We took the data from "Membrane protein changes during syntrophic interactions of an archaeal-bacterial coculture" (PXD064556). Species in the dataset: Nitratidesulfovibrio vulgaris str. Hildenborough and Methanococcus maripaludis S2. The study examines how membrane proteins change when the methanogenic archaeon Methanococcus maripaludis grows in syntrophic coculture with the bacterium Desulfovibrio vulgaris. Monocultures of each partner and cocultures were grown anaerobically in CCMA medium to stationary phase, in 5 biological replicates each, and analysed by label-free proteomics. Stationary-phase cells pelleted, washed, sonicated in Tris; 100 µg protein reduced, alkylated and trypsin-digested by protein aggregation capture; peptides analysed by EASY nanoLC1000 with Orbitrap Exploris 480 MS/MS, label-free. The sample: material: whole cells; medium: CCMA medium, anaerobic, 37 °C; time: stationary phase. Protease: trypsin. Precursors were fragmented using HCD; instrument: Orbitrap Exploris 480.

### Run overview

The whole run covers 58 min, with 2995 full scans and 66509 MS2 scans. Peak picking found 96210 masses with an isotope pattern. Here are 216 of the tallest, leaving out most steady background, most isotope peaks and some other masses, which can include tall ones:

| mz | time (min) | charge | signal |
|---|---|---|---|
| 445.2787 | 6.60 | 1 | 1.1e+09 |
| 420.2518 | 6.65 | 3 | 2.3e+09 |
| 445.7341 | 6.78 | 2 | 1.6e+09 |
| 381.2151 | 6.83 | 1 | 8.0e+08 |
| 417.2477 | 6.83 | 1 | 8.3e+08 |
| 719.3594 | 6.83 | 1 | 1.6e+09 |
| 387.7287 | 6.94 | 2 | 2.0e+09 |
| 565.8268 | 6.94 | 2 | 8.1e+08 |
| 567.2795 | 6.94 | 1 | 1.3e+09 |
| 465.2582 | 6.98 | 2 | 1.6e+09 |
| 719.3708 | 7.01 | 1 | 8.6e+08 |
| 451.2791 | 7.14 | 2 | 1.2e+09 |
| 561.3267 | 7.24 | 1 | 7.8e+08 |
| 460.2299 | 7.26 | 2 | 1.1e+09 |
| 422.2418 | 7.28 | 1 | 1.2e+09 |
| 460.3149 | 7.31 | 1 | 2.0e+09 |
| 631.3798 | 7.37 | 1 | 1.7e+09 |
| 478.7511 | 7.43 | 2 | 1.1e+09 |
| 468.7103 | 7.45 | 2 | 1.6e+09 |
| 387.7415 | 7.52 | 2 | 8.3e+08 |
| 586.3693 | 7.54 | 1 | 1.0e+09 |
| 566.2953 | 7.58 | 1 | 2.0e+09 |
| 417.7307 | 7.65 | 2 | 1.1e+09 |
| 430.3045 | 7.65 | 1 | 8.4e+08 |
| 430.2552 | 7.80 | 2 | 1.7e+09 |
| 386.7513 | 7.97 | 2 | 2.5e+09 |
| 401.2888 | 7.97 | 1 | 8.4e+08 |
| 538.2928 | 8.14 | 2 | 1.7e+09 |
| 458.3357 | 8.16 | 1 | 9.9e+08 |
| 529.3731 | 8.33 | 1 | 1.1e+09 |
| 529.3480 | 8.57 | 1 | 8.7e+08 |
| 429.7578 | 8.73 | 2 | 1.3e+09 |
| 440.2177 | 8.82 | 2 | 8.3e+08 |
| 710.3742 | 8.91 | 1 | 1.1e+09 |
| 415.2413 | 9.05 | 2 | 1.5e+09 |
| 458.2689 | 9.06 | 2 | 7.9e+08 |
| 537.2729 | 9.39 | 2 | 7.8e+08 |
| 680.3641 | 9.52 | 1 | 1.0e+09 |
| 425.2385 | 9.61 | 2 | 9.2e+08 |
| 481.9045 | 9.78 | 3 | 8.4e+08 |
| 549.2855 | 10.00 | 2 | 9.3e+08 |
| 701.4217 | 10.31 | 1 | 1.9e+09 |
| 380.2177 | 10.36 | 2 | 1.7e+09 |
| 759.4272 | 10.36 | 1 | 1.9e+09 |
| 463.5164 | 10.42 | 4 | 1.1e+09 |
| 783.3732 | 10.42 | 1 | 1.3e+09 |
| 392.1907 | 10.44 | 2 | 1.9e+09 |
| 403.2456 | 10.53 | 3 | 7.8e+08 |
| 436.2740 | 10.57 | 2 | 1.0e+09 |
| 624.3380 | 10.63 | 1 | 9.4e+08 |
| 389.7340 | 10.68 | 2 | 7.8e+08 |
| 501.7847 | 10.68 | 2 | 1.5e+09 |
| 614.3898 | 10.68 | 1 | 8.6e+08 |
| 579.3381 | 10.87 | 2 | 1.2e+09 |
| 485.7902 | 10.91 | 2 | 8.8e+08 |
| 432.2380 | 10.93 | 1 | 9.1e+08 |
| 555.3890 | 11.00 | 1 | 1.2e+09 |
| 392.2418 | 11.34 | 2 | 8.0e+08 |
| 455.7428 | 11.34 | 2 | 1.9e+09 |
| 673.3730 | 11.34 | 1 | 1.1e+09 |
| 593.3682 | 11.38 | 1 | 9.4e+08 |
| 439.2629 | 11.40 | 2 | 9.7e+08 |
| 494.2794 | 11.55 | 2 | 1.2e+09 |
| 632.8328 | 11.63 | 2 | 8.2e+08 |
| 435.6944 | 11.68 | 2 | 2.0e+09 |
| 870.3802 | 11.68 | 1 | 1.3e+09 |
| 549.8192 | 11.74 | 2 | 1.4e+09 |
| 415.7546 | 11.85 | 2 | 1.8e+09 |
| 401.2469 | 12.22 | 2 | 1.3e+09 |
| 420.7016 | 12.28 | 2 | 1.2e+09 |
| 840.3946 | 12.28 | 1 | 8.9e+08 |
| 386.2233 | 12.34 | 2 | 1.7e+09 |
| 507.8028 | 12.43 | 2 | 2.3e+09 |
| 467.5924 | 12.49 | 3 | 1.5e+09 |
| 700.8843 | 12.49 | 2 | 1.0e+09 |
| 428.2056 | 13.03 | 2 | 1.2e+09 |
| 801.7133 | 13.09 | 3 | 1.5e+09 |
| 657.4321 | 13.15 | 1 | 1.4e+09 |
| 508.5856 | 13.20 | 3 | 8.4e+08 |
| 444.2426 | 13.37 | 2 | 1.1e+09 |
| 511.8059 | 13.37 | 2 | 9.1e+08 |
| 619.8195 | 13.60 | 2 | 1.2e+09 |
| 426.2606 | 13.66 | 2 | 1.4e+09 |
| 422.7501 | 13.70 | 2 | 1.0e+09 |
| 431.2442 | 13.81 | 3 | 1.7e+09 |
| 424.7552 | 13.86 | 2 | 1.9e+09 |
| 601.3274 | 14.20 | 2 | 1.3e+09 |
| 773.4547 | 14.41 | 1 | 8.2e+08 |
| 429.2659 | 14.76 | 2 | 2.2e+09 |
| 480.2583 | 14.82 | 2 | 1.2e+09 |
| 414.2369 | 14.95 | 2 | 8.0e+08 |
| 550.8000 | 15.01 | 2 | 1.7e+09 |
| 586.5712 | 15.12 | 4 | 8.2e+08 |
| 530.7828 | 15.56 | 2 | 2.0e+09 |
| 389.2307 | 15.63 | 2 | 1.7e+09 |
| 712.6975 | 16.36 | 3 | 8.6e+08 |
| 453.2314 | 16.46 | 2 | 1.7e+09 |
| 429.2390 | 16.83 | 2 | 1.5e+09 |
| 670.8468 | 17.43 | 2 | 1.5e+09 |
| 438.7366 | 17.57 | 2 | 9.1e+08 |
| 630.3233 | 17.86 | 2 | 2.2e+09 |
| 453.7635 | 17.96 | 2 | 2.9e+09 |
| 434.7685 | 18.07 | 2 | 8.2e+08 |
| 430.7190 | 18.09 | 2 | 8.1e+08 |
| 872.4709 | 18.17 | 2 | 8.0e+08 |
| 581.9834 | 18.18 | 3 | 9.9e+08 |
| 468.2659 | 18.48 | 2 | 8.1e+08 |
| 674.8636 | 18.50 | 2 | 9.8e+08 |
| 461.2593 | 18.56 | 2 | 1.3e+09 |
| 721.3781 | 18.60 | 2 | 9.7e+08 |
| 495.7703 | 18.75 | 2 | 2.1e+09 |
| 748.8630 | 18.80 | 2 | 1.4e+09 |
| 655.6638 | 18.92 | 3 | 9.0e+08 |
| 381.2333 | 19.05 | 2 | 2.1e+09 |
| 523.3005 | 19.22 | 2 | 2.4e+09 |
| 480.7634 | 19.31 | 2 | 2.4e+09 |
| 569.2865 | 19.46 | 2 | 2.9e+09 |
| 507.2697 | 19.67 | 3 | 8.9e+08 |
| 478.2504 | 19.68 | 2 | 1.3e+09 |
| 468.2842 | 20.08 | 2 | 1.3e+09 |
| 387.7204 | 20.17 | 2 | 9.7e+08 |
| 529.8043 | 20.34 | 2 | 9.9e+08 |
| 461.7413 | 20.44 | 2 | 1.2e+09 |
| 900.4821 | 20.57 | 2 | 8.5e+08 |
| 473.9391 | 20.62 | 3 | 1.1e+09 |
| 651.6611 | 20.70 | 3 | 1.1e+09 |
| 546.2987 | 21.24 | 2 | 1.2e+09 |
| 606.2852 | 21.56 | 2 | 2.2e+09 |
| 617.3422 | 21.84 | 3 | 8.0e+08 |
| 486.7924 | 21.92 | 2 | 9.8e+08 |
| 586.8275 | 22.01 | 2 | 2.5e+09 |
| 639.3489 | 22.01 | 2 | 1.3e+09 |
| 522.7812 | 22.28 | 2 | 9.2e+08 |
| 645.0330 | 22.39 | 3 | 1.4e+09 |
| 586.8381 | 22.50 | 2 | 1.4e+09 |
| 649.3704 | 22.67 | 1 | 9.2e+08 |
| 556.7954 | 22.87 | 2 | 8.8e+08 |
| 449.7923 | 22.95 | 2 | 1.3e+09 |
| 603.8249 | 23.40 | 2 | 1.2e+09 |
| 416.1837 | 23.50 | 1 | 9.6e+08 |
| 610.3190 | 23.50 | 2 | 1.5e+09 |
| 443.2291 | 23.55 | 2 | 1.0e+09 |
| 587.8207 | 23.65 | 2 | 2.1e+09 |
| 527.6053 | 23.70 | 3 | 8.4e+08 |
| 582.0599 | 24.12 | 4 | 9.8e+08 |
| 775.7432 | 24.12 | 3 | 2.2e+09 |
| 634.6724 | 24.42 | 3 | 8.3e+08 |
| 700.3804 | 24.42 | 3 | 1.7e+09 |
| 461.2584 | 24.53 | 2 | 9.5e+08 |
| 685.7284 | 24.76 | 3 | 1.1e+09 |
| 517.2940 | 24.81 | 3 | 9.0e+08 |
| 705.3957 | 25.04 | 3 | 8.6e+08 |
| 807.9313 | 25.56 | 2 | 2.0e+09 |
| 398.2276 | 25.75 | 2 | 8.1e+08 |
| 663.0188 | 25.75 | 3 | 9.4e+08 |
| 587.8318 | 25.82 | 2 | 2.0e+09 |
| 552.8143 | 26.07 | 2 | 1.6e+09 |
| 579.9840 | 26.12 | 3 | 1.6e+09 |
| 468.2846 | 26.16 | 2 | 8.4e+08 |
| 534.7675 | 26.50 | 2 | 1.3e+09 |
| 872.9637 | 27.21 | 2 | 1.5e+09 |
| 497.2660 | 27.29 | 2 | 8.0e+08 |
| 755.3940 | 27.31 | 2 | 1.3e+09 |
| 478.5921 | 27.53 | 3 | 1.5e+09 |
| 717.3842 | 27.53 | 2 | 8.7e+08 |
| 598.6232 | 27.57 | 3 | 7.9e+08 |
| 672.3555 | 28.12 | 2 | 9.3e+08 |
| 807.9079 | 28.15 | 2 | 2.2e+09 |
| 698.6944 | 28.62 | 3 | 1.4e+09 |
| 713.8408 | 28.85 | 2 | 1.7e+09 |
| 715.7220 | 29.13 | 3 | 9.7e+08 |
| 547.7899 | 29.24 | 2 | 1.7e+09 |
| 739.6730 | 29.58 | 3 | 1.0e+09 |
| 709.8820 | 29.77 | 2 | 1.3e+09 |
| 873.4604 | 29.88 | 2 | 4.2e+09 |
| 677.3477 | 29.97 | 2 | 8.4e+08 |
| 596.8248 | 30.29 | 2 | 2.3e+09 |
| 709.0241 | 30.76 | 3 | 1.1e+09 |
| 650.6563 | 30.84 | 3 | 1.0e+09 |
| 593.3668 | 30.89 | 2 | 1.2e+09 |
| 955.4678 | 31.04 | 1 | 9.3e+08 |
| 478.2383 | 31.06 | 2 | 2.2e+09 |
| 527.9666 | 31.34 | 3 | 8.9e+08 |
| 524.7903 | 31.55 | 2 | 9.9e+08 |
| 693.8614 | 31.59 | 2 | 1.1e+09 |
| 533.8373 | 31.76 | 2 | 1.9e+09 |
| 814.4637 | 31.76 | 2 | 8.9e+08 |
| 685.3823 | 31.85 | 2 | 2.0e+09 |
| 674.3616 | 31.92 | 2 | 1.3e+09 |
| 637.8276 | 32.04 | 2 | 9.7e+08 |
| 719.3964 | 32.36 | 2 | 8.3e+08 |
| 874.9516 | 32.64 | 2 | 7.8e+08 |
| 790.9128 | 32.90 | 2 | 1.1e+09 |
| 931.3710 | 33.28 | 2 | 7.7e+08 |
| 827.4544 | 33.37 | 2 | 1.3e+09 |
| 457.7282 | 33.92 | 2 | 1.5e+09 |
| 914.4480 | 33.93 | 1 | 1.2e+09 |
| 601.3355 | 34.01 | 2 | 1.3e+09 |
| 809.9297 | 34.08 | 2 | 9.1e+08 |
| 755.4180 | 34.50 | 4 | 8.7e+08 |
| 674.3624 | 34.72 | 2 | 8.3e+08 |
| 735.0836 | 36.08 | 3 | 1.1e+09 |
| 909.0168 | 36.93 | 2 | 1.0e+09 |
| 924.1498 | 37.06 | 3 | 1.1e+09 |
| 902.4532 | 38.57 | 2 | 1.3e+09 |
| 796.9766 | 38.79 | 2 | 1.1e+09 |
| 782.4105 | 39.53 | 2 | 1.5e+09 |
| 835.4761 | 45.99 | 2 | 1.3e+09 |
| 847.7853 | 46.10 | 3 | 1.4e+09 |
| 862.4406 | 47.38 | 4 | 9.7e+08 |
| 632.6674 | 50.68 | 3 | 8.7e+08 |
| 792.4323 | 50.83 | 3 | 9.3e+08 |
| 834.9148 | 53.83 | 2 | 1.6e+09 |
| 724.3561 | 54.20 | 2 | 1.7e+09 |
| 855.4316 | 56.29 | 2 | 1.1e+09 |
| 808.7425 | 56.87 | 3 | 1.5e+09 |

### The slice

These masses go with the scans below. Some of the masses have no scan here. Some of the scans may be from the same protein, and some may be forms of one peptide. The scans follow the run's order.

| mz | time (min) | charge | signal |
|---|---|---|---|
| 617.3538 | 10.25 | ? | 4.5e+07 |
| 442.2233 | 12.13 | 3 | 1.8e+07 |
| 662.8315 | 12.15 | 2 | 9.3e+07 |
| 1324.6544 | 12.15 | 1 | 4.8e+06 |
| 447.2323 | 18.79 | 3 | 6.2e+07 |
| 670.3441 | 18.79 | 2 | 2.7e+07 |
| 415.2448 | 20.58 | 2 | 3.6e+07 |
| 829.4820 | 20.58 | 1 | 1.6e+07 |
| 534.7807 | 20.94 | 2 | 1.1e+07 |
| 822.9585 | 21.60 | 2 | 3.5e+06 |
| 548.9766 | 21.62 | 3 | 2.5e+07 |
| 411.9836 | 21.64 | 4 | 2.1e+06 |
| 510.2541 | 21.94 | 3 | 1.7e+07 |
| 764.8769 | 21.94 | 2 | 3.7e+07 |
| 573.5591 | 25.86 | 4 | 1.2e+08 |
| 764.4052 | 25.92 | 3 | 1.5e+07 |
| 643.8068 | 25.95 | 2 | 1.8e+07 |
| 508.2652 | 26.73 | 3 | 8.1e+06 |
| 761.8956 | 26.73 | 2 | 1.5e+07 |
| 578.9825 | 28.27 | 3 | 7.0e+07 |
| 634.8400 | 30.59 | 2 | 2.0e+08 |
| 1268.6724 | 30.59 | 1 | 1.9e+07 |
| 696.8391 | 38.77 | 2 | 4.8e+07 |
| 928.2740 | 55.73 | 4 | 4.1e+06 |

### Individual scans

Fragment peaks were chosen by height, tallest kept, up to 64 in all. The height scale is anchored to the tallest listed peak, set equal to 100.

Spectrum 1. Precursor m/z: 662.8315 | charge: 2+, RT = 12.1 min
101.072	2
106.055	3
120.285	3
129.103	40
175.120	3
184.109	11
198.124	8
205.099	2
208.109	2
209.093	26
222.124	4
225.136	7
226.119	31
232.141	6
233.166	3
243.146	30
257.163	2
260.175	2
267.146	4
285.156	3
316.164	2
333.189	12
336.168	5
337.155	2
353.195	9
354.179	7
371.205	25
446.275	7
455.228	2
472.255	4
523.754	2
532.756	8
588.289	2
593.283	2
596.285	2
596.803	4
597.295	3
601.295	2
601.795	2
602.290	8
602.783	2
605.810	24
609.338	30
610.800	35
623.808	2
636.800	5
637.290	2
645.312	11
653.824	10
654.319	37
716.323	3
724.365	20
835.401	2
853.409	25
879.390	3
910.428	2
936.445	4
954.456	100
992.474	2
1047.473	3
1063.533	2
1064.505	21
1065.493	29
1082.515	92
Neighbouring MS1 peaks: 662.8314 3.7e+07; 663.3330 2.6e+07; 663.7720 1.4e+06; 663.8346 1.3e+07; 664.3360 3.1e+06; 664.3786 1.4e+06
Proposed peptide: NKQTEDYITGR
Estimated confidence: very high, 99%
Next best: none
Fragment assignments: Imm-Q = 101.072; y1 = 175.120; b2-H2O = 225.136; b2-NH3 = 226.119; y2 = 232.141; b2 = 243.146; internal-KQ = 257.163; y3-NH3 = 316.164; y3 = 333.189; b3-H2O = 353.195; b3-NH3 = 354.179; b3 = 371.205; y4 = 446.275; b4-NH3 = 455.228; b4 = 472.255; y9-H2O++ = 532.756; y10-H2O++ = 596.803; y10-NH3++ = 597.295; b5 = 601.295; y10++ = 605.810; y5 = 609.338; parent-H2O++ = 653.824; parent-NH3++ = 654.319; b6 = 716.323; y6 = 724.365; y7-H2O = 835.401; y7 = 853.409; b7 = 879.390; y8-H2O = 936.445; y8 = 954.456; b8 = 992.474; y9-H2O = 1064.505; y9-NH3 = 1065.493; y9 = 1082.515

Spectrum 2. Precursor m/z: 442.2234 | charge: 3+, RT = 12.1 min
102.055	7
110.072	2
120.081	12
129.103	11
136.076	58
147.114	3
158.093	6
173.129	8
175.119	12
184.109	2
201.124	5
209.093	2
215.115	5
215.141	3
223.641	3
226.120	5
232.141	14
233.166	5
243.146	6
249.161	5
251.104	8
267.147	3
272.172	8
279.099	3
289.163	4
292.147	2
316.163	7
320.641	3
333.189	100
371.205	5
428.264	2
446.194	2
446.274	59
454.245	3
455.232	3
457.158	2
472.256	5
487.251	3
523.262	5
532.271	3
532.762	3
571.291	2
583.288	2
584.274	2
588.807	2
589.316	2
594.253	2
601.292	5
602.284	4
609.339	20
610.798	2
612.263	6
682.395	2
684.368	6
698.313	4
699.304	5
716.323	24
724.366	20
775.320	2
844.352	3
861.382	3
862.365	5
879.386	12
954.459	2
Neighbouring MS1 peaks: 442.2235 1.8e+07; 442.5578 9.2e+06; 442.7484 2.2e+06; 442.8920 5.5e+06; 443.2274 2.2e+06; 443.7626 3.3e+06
Same neutral mass as scan 1, at another charge and at about the same time. Recurring here: scan 1's b7, y1, y2, y3, y4, y5, y6 and y8.
Proposed peptide: NKQTEDYITGR
Estimated confidence: very high, 98%
Next best: none
Fragment assignments: Imm-E = 102.055; Imm-Y = 136.076; y1-NH3 = 158.093; y1 = 175.119; y2-NH3 = 215.115; internal-IT = 215.141; y4++ = 223.641; b2-NH3 = 226.120; y2 = 232.141; b2 = 243.146; internal-DY-CO = 251.104; internal-DY = 279.099; b5-H2O++ = 292.147; y3-NH3 = 316.163; y3 = 333.189; b3 = 371.205; y4-H2O = 428.264; y4 = 446.274; b4-H2O = 454.245; b4-NH3 = 455.232; b4 = 472.256; internal-KQTE = 487.251; y9-H2O++ = 532.762; b5-H2O = 583.288; b5-NH3 = 584.274; b5 = 601.292; y5 = 609.339; b6-H2O = 698.313; b6-NH3 = 699.304; b6 = 716.323; y6 = 724.366; b7-H2O = 861.382; b7-NH3 = 862.365; b7 = 879.386; y8 = 954.459

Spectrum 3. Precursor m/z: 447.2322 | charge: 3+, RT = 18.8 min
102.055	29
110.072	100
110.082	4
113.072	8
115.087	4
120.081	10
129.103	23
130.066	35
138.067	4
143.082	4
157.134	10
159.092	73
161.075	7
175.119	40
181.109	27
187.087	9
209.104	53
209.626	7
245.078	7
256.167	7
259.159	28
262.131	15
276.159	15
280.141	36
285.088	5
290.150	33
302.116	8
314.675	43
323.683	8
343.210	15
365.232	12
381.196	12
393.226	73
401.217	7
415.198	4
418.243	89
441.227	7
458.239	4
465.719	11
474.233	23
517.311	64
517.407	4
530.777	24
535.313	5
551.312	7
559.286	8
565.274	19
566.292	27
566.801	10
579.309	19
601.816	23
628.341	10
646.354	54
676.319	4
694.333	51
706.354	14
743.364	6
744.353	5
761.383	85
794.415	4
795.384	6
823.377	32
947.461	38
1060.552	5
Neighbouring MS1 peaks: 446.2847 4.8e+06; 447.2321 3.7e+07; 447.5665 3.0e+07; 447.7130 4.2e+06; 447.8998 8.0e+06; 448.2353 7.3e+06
Proposed peptide: HAALWDEVKDR
Estimated confidence: very high, 99%
Next best: none
Fragment assignments: Imm-E = 102.055; Imm-H = 110.072; internal-AA-CO = 115.087; internal-AA = 143.082; Imm-W = 159.092; y1 = 175.119; a2 = 181.109; b2 = 209.104; y3++ = 209.626; internal-DE = 245.078; internal-AAL = 256.167; y4++ = 259.159; b3-H2O = 262.131; b3 = 280.141; y2 = 290.150; internal-WD = 302.116; y5-H2O++ = 314.675; y5++ = 323.683; a4 = 365.232; y6++ = 381.196; b4 = 393.226; y3-NH3 = 401.217; internal-LWD = 415.198; y3 = 418.243; parent-H2O+++ = 441.227; y7-NH3++ = 465.719; y7++ = 474.233; y4 = 517.311; y8++ = 530.777; a5 = 551.312; y9++ = 566.292; b5 = 579.309; y10++ = 601.816; y5-H2O = 628.341; y5 = 646.354; b6-H2O = 676.319; b6 = 694.333; y6-H2O = 743.364; y6-NH3 = 744.353; y6 = 761.383; a7 = 795.384; b7 = 823.377; y7 = 947.461; y8 = 1060.552

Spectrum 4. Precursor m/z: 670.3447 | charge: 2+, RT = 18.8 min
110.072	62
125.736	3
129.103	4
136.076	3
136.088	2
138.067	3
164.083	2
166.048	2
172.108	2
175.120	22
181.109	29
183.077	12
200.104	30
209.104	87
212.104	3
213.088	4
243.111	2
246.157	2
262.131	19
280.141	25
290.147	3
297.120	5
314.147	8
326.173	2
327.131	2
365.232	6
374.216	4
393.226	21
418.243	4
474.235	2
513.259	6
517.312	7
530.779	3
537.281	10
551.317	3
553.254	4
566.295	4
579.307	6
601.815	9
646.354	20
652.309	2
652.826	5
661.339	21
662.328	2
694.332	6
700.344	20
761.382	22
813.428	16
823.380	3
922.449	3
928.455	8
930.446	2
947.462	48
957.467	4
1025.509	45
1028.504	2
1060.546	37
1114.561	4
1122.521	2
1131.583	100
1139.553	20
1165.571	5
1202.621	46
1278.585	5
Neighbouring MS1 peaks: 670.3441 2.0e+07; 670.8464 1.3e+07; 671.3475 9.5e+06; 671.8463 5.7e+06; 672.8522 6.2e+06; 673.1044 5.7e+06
The same neutral mass as scan 3, at another charge and at about the same time. Shared peaks include that scan's y5, y6, y7, y7++, y8, y8++, y9++ and y10++.
Proposed peptide: HAALWDEVKDR
Estimated confidence: very high, 99%
Next best: none
Fragment assignments: Imm-H = 110.072; y1 = 175.120; a2 = 181.109; b2 = 209.104; b3-H2O = 262.131; b3 = 280.141; y2 = 290.147; a4 = 365.232; b4 = 393.226; y3 = 418.243; y7++ = 474.235; y4 = 517.312; y8++ = 530.779; y9++ = 566.295; b5 = 579.307; y10++ = 601.815; y5 = 646.354; parent-H2O++ = 661.339; b6 = 694.332; y6 = 761.382; b7 = 823.380; b8 = 922.449; y7 = 947.462; y8 = 1060.546; y9-NH3 = 1114.561; y9 = 1131.583; b10 = 1165.571; y10 = 1202.621

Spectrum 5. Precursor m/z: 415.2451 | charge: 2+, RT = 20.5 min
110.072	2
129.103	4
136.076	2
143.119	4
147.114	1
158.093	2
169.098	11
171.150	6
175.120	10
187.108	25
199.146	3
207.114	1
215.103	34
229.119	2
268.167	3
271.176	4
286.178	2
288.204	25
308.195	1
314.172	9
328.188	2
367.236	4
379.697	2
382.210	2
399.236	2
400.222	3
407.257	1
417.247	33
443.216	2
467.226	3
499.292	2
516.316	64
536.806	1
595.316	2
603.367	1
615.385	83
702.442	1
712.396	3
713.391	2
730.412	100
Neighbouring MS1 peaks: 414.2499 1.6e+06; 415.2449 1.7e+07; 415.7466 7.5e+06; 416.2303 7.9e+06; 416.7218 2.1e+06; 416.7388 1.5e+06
Proposed peptide: VDVVELR
Estimated confidence: very high, 99%
Next best: none
Fragment assignments: y1-NH3 = 158.093; internal-VV-CO = 171.150; y1 = 175.120; a2 = 187.108; internal-VV = 199.146; b2 = 215.103; internal-VE = 229.119; y2-NH3 = 271.176; a3 = 286.178; y2 = 288.204; y5++ = 308.195; b3 = 314.172; internal-VVE = 328.188; y3-H2O = 399.236; y3-NH3 = 400.222; y3 = 417.247; internal-DVVE = 443.216; y4-NH3 = 499.292; y4 = 516.316; y5 = 615.385; y6-H2O = 712.396; y6-NH3 = 713.391; y6 = 730.412

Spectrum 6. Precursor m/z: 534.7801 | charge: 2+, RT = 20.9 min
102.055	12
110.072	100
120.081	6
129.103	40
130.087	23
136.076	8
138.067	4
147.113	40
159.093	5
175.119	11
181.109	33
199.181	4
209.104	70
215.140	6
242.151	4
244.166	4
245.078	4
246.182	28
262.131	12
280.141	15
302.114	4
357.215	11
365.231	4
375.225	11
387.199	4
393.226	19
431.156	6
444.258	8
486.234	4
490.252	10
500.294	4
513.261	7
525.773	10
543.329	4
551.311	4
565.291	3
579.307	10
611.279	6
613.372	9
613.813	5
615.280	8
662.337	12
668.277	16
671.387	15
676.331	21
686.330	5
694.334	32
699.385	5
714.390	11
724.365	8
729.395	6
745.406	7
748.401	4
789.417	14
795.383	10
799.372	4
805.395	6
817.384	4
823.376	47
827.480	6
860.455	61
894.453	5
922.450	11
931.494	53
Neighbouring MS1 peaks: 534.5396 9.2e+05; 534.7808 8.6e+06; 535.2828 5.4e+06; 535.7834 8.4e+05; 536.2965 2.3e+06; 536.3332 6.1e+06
Compared with scan 3, the neutral mass is about 271.13 Da lighter. Shared peaks include that scan's b2, b3, b4, b5, b6 and b7. Moved by the same mass: that scan's y3 to 147.113 (y1 here), y4 to 246.182 (y2 here), y5 to 375.225 (y3 here), y6 to 490.252 (y4 here), y7 to 676.331 (y5 here).
Proposed peptide: HAALWDEVK
Estimated confidence: very high, 99%
Next best: none
Fragment assignments: Imm-E = 102.055; Imm-H = 110.072; y1-H2O = 129.103; y1-NH3 = 130.087; y1 = 147.113; Imm-W = 159.093; a2 = 181.109; b2 = 209.104; internal-DE = 245.078; y2 = 246.182; b3-H2O = 262.131; b3 = 280.141; internal-WD = 302.114; y3-H2O = 357.215; a4 = 365.231; y3 = 375.225; b4 = 393.226; internal-WDE = 431.156; internal-ALWD = 486.234; y4 = 490.252; parent-H2O++ = 525.773; a5 = 551.311; b5 = 579.307; y5 = 676.331; b6 = 694.334; y6 = 789.417; a7 = 795.383; b7 = 823.376; y7 = 860.455; a8 = 894.453; b8 = 922.450; y8 = 931.494
Probable second peptide in the scan: ELLGNVPATR, 2+, precursor 535.31. Ions: y1 = 175.119; y4 = 444.258; y5 = 543.329; y7 = 714.390; y8 = 827.480

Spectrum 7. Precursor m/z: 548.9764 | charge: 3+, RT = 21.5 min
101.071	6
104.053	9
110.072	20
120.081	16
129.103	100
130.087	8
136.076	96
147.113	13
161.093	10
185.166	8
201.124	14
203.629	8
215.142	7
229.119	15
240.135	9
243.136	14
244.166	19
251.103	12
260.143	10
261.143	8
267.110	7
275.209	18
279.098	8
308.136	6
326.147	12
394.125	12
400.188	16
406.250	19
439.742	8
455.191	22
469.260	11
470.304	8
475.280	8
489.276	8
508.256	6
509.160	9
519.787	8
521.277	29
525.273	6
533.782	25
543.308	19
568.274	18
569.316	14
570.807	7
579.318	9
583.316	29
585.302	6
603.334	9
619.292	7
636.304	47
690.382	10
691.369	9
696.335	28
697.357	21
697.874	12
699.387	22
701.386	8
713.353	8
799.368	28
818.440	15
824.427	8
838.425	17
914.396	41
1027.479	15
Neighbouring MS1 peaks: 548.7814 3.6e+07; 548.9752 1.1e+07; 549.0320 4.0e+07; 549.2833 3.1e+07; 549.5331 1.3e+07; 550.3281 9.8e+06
Proposed peptide: RVGMVFQKPNPFPK
Estimated confidence: very high, 99%
Next best: none
Fragment assignments: Imm-Q = 101.071; Imm-M = 104.053; b2-NH3++ = 120.081; y1-H2O = 129.103; y1-NH3 = 130.087; y1 = 147.113; y2 = 244.166; b5 = 543.308; b10-NH3++ = 570.807; b10++ = 579.318; y5-NH3 = 585.302; b6 = 690.382; y6 = 699.387; b12++ = 701.386; b7 = 818.440
Probable second peptide in the scan: TSHELQKIEVIDYDDMKK, 4+, precursor 548.78. Ions: y2 = 275.209; b3 = 326.147; y3 = 406.250; b4 = 455.191; y4 = 521.277; b5 = 568.274; y5 = 636.304; b6 = 696.335; y6 = 799.368; b7 = 824.427; y7 = 914.396; y8 = 1027.479

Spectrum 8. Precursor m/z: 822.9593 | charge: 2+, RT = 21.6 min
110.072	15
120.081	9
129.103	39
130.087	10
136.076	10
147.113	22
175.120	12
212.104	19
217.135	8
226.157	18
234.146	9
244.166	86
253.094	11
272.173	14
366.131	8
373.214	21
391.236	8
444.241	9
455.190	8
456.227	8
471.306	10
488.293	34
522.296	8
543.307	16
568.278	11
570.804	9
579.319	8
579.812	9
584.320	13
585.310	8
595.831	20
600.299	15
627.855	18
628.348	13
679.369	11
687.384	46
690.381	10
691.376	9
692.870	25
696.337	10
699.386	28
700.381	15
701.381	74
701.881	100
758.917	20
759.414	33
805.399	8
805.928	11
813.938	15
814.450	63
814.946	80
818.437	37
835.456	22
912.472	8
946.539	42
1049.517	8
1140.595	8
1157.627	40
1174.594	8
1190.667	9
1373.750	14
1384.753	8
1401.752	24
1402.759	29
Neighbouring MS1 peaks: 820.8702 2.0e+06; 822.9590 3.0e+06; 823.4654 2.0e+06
Same neutral mass as scan 7, in a different charge state and at about the same time. Recurring here: scan 7's b5, b6, b7, b10++, b12++, y1, y2 and y6.
Proposed peptide: RVGMVFQKPNPFPK
Estimated confidence: very high, 99%
Next best: none
Fragment assignments: Imm-F = 120.081; y1-H2O = 129.103; y1-NH3 = 130.087; y1 = 147.113; internal-PN = 212.104; y2-H2O = 226.157; y2 = 244.166; y3 = 391.236; b4 = 444.241; internal-PNPF = 456.227; y4 = 488.293; b9++ = 522.296; b5 = 543.307; b10-NH3++ = 570.804; b10++ = 579.319; y5-NH3 = 585.310; b6 = 690.381; b12-NH3++ = 692.870; y6 = 699.386; b12++ = 701.381; b12++ 13C = 701.881; parent-NH3++ = 814.450; parent-NH3++ 13C = 814.946; b7 = 818.437; b8 = 946.539; b10-NH3 = 1140.595; b10 = 1157.627; a12 = 1373.750; b12 = 1401.752; b12 13C = 1402.759

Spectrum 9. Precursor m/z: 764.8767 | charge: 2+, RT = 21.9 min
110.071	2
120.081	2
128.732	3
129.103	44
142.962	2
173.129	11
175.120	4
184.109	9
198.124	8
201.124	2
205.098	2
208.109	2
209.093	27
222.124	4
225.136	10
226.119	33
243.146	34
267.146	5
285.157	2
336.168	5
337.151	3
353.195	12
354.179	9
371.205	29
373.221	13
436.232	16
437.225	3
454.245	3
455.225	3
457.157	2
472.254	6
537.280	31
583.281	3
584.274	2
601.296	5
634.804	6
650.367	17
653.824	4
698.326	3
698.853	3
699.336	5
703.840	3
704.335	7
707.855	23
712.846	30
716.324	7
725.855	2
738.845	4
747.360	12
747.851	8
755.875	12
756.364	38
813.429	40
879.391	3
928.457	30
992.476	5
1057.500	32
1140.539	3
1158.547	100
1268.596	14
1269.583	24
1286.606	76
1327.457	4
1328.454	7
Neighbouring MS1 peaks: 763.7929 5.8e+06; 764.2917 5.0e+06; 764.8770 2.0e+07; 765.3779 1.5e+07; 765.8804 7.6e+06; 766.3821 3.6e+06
Compared with scan 1, the neutral mass is about 204.09 Da heavier. Shared peaks include scan 1's b2, b3, b4, b5, b6, b7 and b8. Shifted by that mass: that scan's y2 to 436.232 (y4 here), y3 to 537.280 (y5 here), y4 to 650.367 (y6 here), y5 to 813.429 (y7 here), y6 to 928.457 (y8 here).
Proposed peptide: NKQTEDYITGRFG
Estimated confidence: very high, 99%
Next best: none
Fragment assignments: Imm-F = 120.081; y2-H2O = 205.098; b2-H2O = 225.136; b2-NH3 = 226.119; b2 = 243.146; b3-H2O = 353.195; b3-NH3 = 354.179; b3 = 371.205; y4 = 436.232; b4-H2O = 454.245; b4-NH3 = 455.225; b4 = 472.254; y5 = 537.280; b5-H2O = 583.281; b5-NH3 = 584.274; b5 = 601.296; y11-H2O++ = 634.804; y6 = 650.367; b11++ = 653.824; y12-H2O++ = 698.853; y12-NH3++ = 699.336; y12++ = 707.855; b6 = 716.324; parent-H2O++ = 755.875; parent-NH3++ = 756.364; y7 = 813.429; b7 = 879.391; y8 = 928.457; b8 = 992.476; y9 = 1057.500; y10-H2O = 1140.539; y10 = 1158.547; y11-H2O = 1268.596; y11-NH3 = 1269.583; y11 = 1286.606

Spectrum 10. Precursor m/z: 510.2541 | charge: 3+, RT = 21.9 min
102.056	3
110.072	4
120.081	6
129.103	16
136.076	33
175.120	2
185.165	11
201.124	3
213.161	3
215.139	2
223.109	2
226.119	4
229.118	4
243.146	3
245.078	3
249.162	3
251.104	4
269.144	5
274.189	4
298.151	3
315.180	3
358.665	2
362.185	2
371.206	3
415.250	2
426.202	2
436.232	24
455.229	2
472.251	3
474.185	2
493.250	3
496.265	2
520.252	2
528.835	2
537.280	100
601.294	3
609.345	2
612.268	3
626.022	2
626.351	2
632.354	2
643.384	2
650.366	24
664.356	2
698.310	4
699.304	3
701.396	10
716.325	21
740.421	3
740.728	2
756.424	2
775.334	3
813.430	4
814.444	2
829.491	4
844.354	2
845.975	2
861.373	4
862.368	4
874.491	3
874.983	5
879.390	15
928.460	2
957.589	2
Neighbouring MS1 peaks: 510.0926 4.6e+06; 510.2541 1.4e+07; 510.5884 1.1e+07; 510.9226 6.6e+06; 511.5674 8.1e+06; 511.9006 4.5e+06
The same neutral mass as scan 9, at another charge and at about the same time. Recurring here: scan 9's b5, b6, b7, y4, y5, y6, y7 and y8.
Proposed peptide: NKQTEDYITGRFG
Estimated confidence: very high, 98%
Next best: none
Fragment assignments: Imm-E = 102.056; Imm-F = 120.081; Imm-Y = 136.076; internal-IT = 215.139; y2 = 223.109; b2-NH3 = 226.119; b2 = 243.146; internal-ED = 245.078; y5++ = 269.144; internal-TGR = 315.180; b6++ = 358.665; y3-NH3 = 362.185; b3 = 371.206; y4 = 436.232; b4-NH3 = 455.229; b4 = 472.251; internal-QTED = 474.185; y5-NH3 = 520.252; y5 = 537.280; b5 = 601.294; y6-H2O = 632.354; y6 = 650.366; b6-H2O = 698.310; b6-NH3 = 699.304; b6 = 716.325; y7 = 813.430; b7-H2O = 861.373; b7-NH3 = 862.368; b7 = 879.390; y8 = 928.460

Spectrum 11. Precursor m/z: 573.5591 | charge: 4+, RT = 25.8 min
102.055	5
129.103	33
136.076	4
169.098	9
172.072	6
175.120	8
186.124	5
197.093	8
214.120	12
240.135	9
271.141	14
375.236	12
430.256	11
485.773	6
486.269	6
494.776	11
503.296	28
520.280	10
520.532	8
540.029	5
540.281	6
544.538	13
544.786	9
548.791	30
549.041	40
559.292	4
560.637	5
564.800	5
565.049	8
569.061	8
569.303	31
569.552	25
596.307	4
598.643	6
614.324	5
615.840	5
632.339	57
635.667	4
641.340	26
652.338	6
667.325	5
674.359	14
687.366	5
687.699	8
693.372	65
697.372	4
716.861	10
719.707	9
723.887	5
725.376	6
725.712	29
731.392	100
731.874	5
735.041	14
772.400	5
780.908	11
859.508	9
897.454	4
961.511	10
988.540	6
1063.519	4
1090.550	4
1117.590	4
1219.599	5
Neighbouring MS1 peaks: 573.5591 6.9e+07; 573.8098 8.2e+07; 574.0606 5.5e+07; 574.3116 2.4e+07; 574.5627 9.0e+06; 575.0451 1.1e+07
Proposed peptide: VNGVKDREYLEEKVEQSLR
Estimated confidence: very high, 99%
Next best: none
Fragment assignments: Imm-E = 102.055; Imm-Y = 136.076; internal-NG = 172.072; y1 = 175.120; a2 = 186.124; b2-NH3 = 197.093; b2 = 214.120; b3 = 271.141; y3 = 375.236; y7++ = 430.256; y8-H2O++ = 485.773; y4-NH3 = 486.269; y8++ = 494.776; y4 = 503.296; y17++++ = 520.280; y17++++ 13C = 520.532; y18++++ = 548.791; y18++++ 13C = 549.041; parent-NH3++++ = 569.303; parent-NH3++++ 13C = 569.552; b6-NH3 = 596.307; y14+++ = 598.643; y5-H2O = 614.324; y10++ = 615.840; y5 = 632.339; y15+++ = 641.340; b11++ = 652.338; y16+++ = 674.359; y17+++ = 693.372; y11++ = 697.372; b12++ = 716.861; b13-NH3++ = 772.400; b13++ = 780.908; y7 = 859.508; y14++ = 897.454; y15++ = 961.511; y8 = 988.540; y9 = 1117.590

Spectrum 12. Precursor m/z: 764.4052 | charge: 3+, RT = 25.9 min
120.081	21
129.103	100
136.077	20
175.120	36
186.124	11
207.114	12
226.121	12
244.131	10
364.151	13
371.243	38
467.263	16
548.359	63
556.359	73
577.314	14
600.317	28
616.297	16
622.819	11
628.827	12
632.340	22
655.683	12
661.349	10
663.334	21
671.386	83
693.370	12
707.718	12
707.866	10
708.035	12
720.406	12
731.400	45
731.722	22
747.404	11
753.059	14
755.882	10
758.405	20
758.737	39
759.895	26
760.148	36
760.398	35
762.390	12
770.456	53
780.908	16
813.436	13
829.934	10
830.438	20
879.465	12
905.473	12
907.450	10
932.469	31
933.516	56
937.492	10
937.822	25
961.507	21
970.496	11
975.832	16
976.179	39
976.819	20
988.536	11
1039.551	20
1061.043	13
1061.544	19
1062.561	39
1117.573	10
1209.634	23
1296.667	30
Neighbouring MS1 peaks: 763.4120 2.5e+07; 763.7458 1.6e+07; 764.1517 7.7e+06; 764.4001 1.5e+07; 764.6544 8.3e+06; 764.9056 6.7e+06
The same neutral mass as scan 11, at another charge and at about the same time. Recurring here: that scan's b13++, y1, y5, y8, y9, y15++ and y17+++.
Proposed peptide: VNGVKDREYLEEKVEQSLR
Estimated confidence: high, 90%
Next best: none
Fragment assignments: Imm-Y = 136.077; y1 = 175.120; a2 = 186.124; y5 = 632.340; y17+++ = 693.370; b12-H2O++ = 707.866; y6 = 731.400; parent-H2O+++ = 758.405; parent-NH3+++ = 758.737; b13++ = 780.908; b14++ = 830.438; y15++ = 961.507; y8 = 988.536; y17++ = 1039.551; b9 = 1061.544; y9 = 1117.573
Probable second peptide in the scan: KDGTVDIFRPDGKTQVSFEYVDGKPVR, 4+, precursor 764.15. Ions: b2 = 244.131; y3 = 371.243; y5 = 556.359; b6 = 616.297; y6 = 671.386; y7 = 770.456; y8 = 933.516; y9 = 1062.561; y10 = 1209.634; y11 = 1296.667

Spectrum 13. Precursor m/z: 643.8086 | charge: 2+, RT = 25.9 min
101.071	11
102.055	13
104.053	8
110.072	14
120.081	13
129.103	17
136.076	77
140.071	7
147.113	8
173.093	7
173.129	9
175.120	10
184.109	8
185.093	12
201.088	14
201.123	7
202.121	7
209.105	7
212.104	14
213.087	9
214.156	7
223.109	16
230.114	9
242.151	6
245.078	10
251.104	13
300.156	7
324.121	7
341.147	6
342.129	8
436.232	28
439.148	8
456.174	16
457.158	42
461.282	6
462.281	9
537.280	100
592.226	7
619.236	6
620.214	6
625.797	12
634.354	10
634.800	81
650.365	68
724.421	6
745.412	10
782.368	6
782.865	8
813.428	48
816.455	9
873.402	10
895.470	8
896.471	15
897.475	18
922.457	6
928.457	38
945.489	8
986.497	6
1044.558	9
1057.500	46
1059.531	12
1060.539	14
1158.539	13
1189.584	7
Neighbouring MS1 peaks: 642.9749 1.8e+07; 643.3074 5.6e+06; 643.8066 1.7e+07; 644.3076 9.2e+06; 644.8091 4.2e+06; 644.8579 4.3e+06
Compared with scan 9, the neutral mass is about 242.14 Da lighter. Shared peaks include that scan's y4, y5, y6, y7, y8, y9 and y10. Moved by the same mass: scan 9's b4 to 230.114 (b2 here).
Proposed peptide: QTEDYITGRFG
Estimated confidence: very high, 99%
Next best: none
Fragment assignments: a1 = 101.071; Imm-E = 102.055; Imm-F = 120.081; Imm-Y = 136.076; a2 = 202.121; b2-H2O = 212.104; b2-NH3 = 213.087; y2 = 223.109; b2 = 230.114; internal-ED = 245.078; b3-H2O = 341.147; b3-NH3 = 342.129; y4 = 436.232; b4-H2O = 456.174; b4-NH3 = 457.158; y5 = 537.280; b5-H2O = 619.236; parent-H2O++ = 634.800; y6 = 650.365; y7 = 813.428; y8 = 928.457; y9 = 1057.500; y10 = 1158.539

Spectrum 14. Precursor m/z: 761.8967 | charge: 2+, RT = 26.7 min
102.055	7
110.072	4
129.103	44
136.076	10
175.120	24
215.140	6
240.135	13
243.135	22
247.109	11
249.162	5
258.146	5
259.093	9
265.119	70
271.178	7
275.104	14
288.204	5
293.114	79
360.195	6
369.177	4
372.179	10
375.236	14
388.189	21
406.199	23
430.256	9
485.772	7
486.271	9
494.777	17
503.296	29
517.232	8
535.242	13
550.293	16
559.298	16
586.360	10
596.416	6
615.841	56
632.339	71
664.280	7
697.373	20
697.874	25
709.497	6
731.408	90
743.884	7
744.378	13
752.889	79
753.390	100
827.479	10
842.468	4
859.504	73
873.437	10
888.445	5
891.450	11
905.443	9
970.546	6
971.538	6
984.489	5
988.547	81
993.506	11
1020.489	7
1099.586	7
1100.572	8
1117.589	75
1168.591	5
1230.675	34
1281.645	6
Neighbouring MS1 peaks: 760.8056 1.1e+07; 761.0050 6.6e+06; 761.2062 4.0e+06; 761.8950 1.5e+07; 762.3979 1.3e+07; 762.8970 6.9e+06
Compared with scan 12, the neutral mass is about 768.41 Da lighter. Recurring here: that scan's y1, y5, y6, y8 and y9.
Proposed peptide: EYLEEKVEQSLR
Estimated confidence: very high, 99%
Next best: none
Fragment assignments: a1 = 102.055; Imm-Y = 136.076; y1 = 175.120; internal-LE-CO = 215.140; internal-EK-H2O = 240.135; internal-LE = 243.135; internal-EK = 258.146; internal-EE = 259.093; a2 = 265.119; y2-NH3 = 271.178; b2-H2O = 275.104; y2 = 288.204; b2 = 293.114; internal-LEE = 372.179; y3 = 375.236; b3-H2O = 388.189; b3 = 406.199; y7++ = 430.256; y8-H2O++ = 485.772; y4-NH3 = 486.271; y8++ = 494.777; y4 = 503.296; b4-H2O = 517.232; b4 = 535.242; y9-H2O++ = 550.293; y9++ = 559.298; y10++ = 615.841; y5 = 632.339; b5 = 664.280; y11++ = 697.373; y11++ 13C = 697.874; y6 = 731.408; parent-H2O++ = 752.889; parent-H2O++ 13C = 753.390; y7 = 859.504; b7-H2O = 873.437; b7 = 891.450; y8 = 988.547; b8 = 1020.489; y9-H2O = 1099.586; y9-NH3 = 1100.572; y9 = 1117.589; y10 = 1230.675
Probable second peptide in the scan: KAAVILISDGEANVGM(ox)DPVTAAK, 3+, precursor 762.74. Ions: y6 = 586.360; b6 = 596.416; b7 = 709.497; y9 = 905.443

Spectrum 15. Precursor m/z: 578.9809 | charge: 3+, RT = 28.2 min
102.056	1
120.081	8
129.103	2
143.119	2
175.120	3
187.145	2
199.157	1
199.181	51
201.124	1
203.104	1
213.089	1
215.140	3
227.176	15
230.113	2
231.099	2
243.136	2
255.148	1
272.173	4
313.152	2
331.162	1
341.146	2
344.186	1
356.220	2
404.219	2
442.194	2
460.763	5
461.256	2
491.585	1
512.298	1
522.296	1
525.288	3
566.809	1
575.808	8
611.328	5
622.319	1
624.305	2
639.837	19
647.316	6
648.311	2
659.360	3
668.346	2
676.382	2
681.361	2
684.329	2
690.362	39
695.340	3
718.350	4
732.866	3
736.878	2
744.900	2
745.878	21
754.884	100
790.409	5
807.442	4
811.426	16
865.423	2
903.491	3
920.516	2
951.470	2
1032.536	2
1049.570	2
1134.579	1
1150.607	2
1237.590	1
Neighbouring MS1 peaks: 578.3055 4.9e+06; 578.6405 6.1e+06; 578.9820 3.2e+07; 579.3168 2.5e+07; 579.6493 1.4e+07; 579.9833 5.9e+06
Proposed peptide: LIETGATEIMFTRPR
Estimated confidence: very high, 99%
Next best: none
Fragment assignments: Imm-E = 102.056; Imm-F = 120.081; y1 = 175.120; a2 = 199.181; internal-ET-CO = 203.104; internal-ET-H2O = 213.089; internal-IE-CO = 215.140; b2 = 227.176; internal-TGA = 230.113; internal-ET = 231.099; internal-IE = 243.136; y2-NH3 = 255.148; y2 = 272.173; internal-TGAT = 331.162; internal-IET = 344.186; b3 = 356.220; y6++ = 404.219; y7++ = 460.763; y4-NH3 = 512.298; y8++ = 525.288; y9++ = 575.808; y10++ = 611.328; y11++ = 639.837; y5-NH3 = 659.360; y12-H2O++ = 681.361; y12++ = 690.362; y13-H2O++ = 745.878; y13++ = 754.884; y6-NH3 = 790.409; y14++ = 811.426; y7-NH3 = 903.491; y7 = 920.516; y8-NH3 = 1032.536; y8 = 1049.570; y9 = 1150.607

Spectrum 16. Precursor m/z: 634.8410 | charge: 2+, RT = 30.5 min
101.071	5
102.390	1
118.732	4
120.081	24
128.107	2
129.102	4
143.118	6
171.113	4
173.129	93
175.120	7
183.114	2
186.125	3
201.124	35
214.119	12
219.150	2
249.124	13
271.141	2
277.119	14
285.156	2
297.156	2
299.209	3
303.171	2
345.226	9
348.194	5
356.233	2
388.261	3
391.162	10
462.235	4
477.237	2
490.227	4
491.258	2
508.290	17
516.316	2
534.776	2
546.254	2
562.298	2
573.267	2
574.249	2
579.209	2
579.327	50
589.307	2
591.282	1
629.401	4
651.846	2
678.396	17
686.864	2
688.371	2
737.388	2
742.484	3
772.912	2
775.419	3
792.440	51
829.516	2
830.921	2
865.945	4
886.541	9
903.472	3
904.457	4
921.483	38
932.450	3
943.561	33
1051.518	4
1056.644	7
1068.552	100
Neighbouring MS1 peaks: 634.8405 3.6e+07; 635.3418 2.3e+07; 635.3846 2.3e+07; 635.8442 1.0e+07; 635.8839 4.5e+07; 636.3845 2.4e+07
Proposed peptide: TVFENVAYGLR
Estimated confidence: very high, 99%
Next best: none
Fragment assignments: Imm-F = 120.081; internal-VA-CO = 143.118; internal-VA = 171.113; a2 = 173.129; y1 = 175.120; b2-H2O = 183.114; internal-NV-CO = 186.125; b2 = 201.124; internal-NV = 214.119; internal-FE-CO = 249.124; internal-FE = 277.119; internal-NVA = 285.156; y3 = 345.226; b3 = 348.194; internal-FEN = 391.162; b4 = 477.237; y4 = 508.290; y9++ = 534.776; y5-NH3 = 562.298; b5-H2O = 573.267; b5-NH3 = 574.249; y5 = 579.327; b5 = 591.282; y6 = 678.396; y7-NH3 = 775.419; y7 = 792.440; y8-H2O = 903.472; y8-NH3 = 904.457; y8 = 921.483; y9-NH3 = 1051.518; y9 = 1068.552

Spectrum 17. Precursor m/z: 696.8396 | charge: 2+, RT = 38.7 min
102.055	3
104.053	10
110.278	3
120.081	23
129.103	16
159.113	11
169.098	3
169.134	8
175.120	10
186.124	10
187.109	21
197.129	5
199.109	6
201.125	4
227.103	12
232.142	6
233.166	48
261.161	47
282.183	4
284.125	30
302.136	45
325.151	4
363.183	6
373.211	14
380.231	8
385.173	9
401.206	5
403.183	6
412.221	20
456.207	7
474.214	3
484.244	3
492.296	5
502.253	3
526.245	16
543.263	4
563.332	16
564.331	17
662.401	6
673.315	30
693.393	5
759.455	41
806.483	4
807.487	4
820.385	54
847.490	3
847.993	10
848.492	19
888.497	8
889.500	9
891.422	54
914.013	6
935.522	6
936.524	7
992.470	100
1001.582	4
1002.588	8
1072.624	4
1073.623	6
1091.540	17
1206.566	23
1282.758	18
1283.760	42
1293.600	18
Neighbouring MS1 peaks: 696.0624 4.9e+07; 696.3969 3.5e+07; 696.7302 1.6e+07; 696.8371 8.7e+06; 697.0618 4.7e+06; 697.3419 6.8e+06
Proposed peptide: VSDVTAFFYMGR
Estimated confidence: very high, 99%
Next best: none
Fragment assignments: Imm-M = 104.053; Imm-F = 120.081; a2 = 159.113; b2-H2O = 169.098; y1 = 175.120; b2 = 187.109; internal-VT = 201.125; y2 = 232.142; b3-H2O = 284.125; b3 = 302.136; y3 = 363.183; a4 = 373.211; b4 = 401.206; internal-SDVT = 403.183; b5-H2O = 484.244; b5 = 502.253; y4 = 526.245; y5 = 673.315; y6 = 820.385; y7 = 891.422; y8 = 992.470; y9 = 1091.540; y10 = 1206.566; y11 = 1293.600
Probable second peptide in the scan: LFMPEGKPLALEPVAFAVR, 3+, precursor 695.73. Ions: b2 = 261.161; y4 = 492.296; y5 = 563.332; y6 = 662.401; y7 = 759.455; y8 = 888.497; y9 = 1001.582; y10 = 1072.624; y12 = 1282.758

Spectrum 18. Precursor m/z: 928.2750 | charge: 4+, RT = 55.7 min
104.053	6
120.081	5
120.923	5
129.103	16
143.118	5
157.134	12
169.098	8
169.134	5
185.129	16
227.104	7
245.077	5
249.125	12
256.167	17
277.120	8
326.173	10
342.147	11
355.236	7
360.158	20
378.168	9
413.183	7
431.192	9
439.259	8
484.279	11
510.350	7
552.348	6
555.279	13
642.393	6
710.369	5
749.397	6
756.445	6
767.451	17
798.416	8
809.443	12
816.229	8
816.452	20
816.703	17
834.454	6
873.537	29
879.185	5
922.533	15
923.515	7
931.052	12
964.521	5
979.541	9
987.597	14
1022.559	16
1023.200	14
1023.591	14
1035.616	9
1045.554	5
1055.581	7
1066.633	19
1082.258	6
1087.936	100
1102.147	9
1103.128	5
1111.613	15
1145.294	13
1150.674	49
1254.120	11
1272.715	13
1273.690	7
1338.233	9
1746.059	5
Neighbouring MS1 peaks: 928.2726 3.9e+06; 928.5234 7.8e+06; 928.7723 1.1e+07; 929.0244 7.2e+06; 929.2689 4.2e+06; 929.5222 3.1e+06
Proposed peptide: ALAVEPEVLLMDEPASALDPIATQKIEELIHILK
Estimated confidence: high, 90%
Next best: none
Fragment assignments: Imm-M = 104.053; y1-H2O = 129.103; a2 = 157.134; b2 = 185.129; b3 = 256.167; internal-VEP = 326.173; b4 = 355.236; internal-PEVL = 439.259; b5 = 484.279; y4 = 510.350; internal-PASALD = 555.279; b7 = 710.369; y21+++ = 767.451; b8 = 809.443; y15++ = 873.537; b9 = 922.533; y16++ = 931.052; y17++ = 987.597; b10 = 1035.616; y19++ = 1066.633; y20++ = 1102.147; y21++ = 1150.674; y23++ = 1272.715; y24++ = 1338.233; y15 = 1746.059

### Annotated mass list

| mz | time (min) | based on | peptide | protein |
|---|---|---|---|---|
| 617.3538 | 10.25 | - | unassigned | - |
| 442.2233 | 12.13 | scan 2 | NKQTEDYITGR | pstB |
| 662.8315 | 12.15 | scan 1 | NKQTEDYITGR | pstB |
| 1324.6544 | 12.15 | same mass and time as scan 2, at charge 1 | NKQTEDYITGR | pstB |
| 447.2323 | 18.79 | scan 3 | HAALWDEVKDR | pstB |
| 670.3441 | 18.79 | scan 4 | HAALWDEVKDR | pstB |
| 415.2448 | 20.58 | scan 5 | VDVVELR | pstB |
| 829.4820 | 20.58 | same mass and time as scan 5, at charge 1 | VDVVELR | pstB |
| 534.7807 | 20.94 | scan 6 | HAALWDEVK | pstB |
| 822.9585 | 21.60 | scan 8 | RVGMVFQKPNPFPK | pstB |
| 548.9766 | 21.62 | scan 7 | RVGMVFQKPNPFPK | pstB |
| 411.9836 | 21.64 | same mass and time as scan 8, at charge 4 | RVGMVFQKPNPFPK | pstB |
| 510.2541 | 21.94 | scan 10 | NKQTEDYITGRFG | pstB |
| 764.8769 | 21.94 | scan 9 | NKQTEDYITGRFG | pstB |
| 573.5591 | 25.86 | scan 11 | VNGVKDREYLEEKVEQSLR | pstB |
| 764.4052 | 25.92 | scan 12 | VNGVKDREYLEEKVEQSLR | pstB |
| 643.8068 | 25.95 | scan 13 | QTEDYITGRFG | pstB |
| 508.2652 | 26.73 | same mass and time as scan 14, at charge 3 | EYLEEKVEQSLR | pstB |
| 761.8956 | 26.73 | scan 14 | EYLEEKVEQSLR | pstB |
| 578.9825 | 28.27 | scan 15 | LIETGATEIMFTRPR | pstB |
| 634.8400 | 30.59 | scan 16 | TVFENVAYGLR | pstB |
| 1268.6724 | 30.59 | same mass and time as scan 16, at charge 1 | TVFENVAYGLR | pstB |
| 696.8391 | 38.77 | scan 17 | VSDVTAFFYMGR | pstB |
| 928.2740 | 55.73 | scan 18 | ALAVEPEVLLMDEPASALDPIATQKIEELIHILK | pstB |

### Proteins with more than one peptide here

- Scans 1, 2, 3, 4, 5, 6, 7, 8, 9, 10, 11, 12, 13, 14, 15, 16, 17 and 18: 13 peptides of Phosphate import ATP-binding protein PstB (pstB, Q72D46, Nitratidesulfovibrio vulgaris). These scans cover residues 82-88, 90-144, 165-198 and 216-255 of its 255 residues.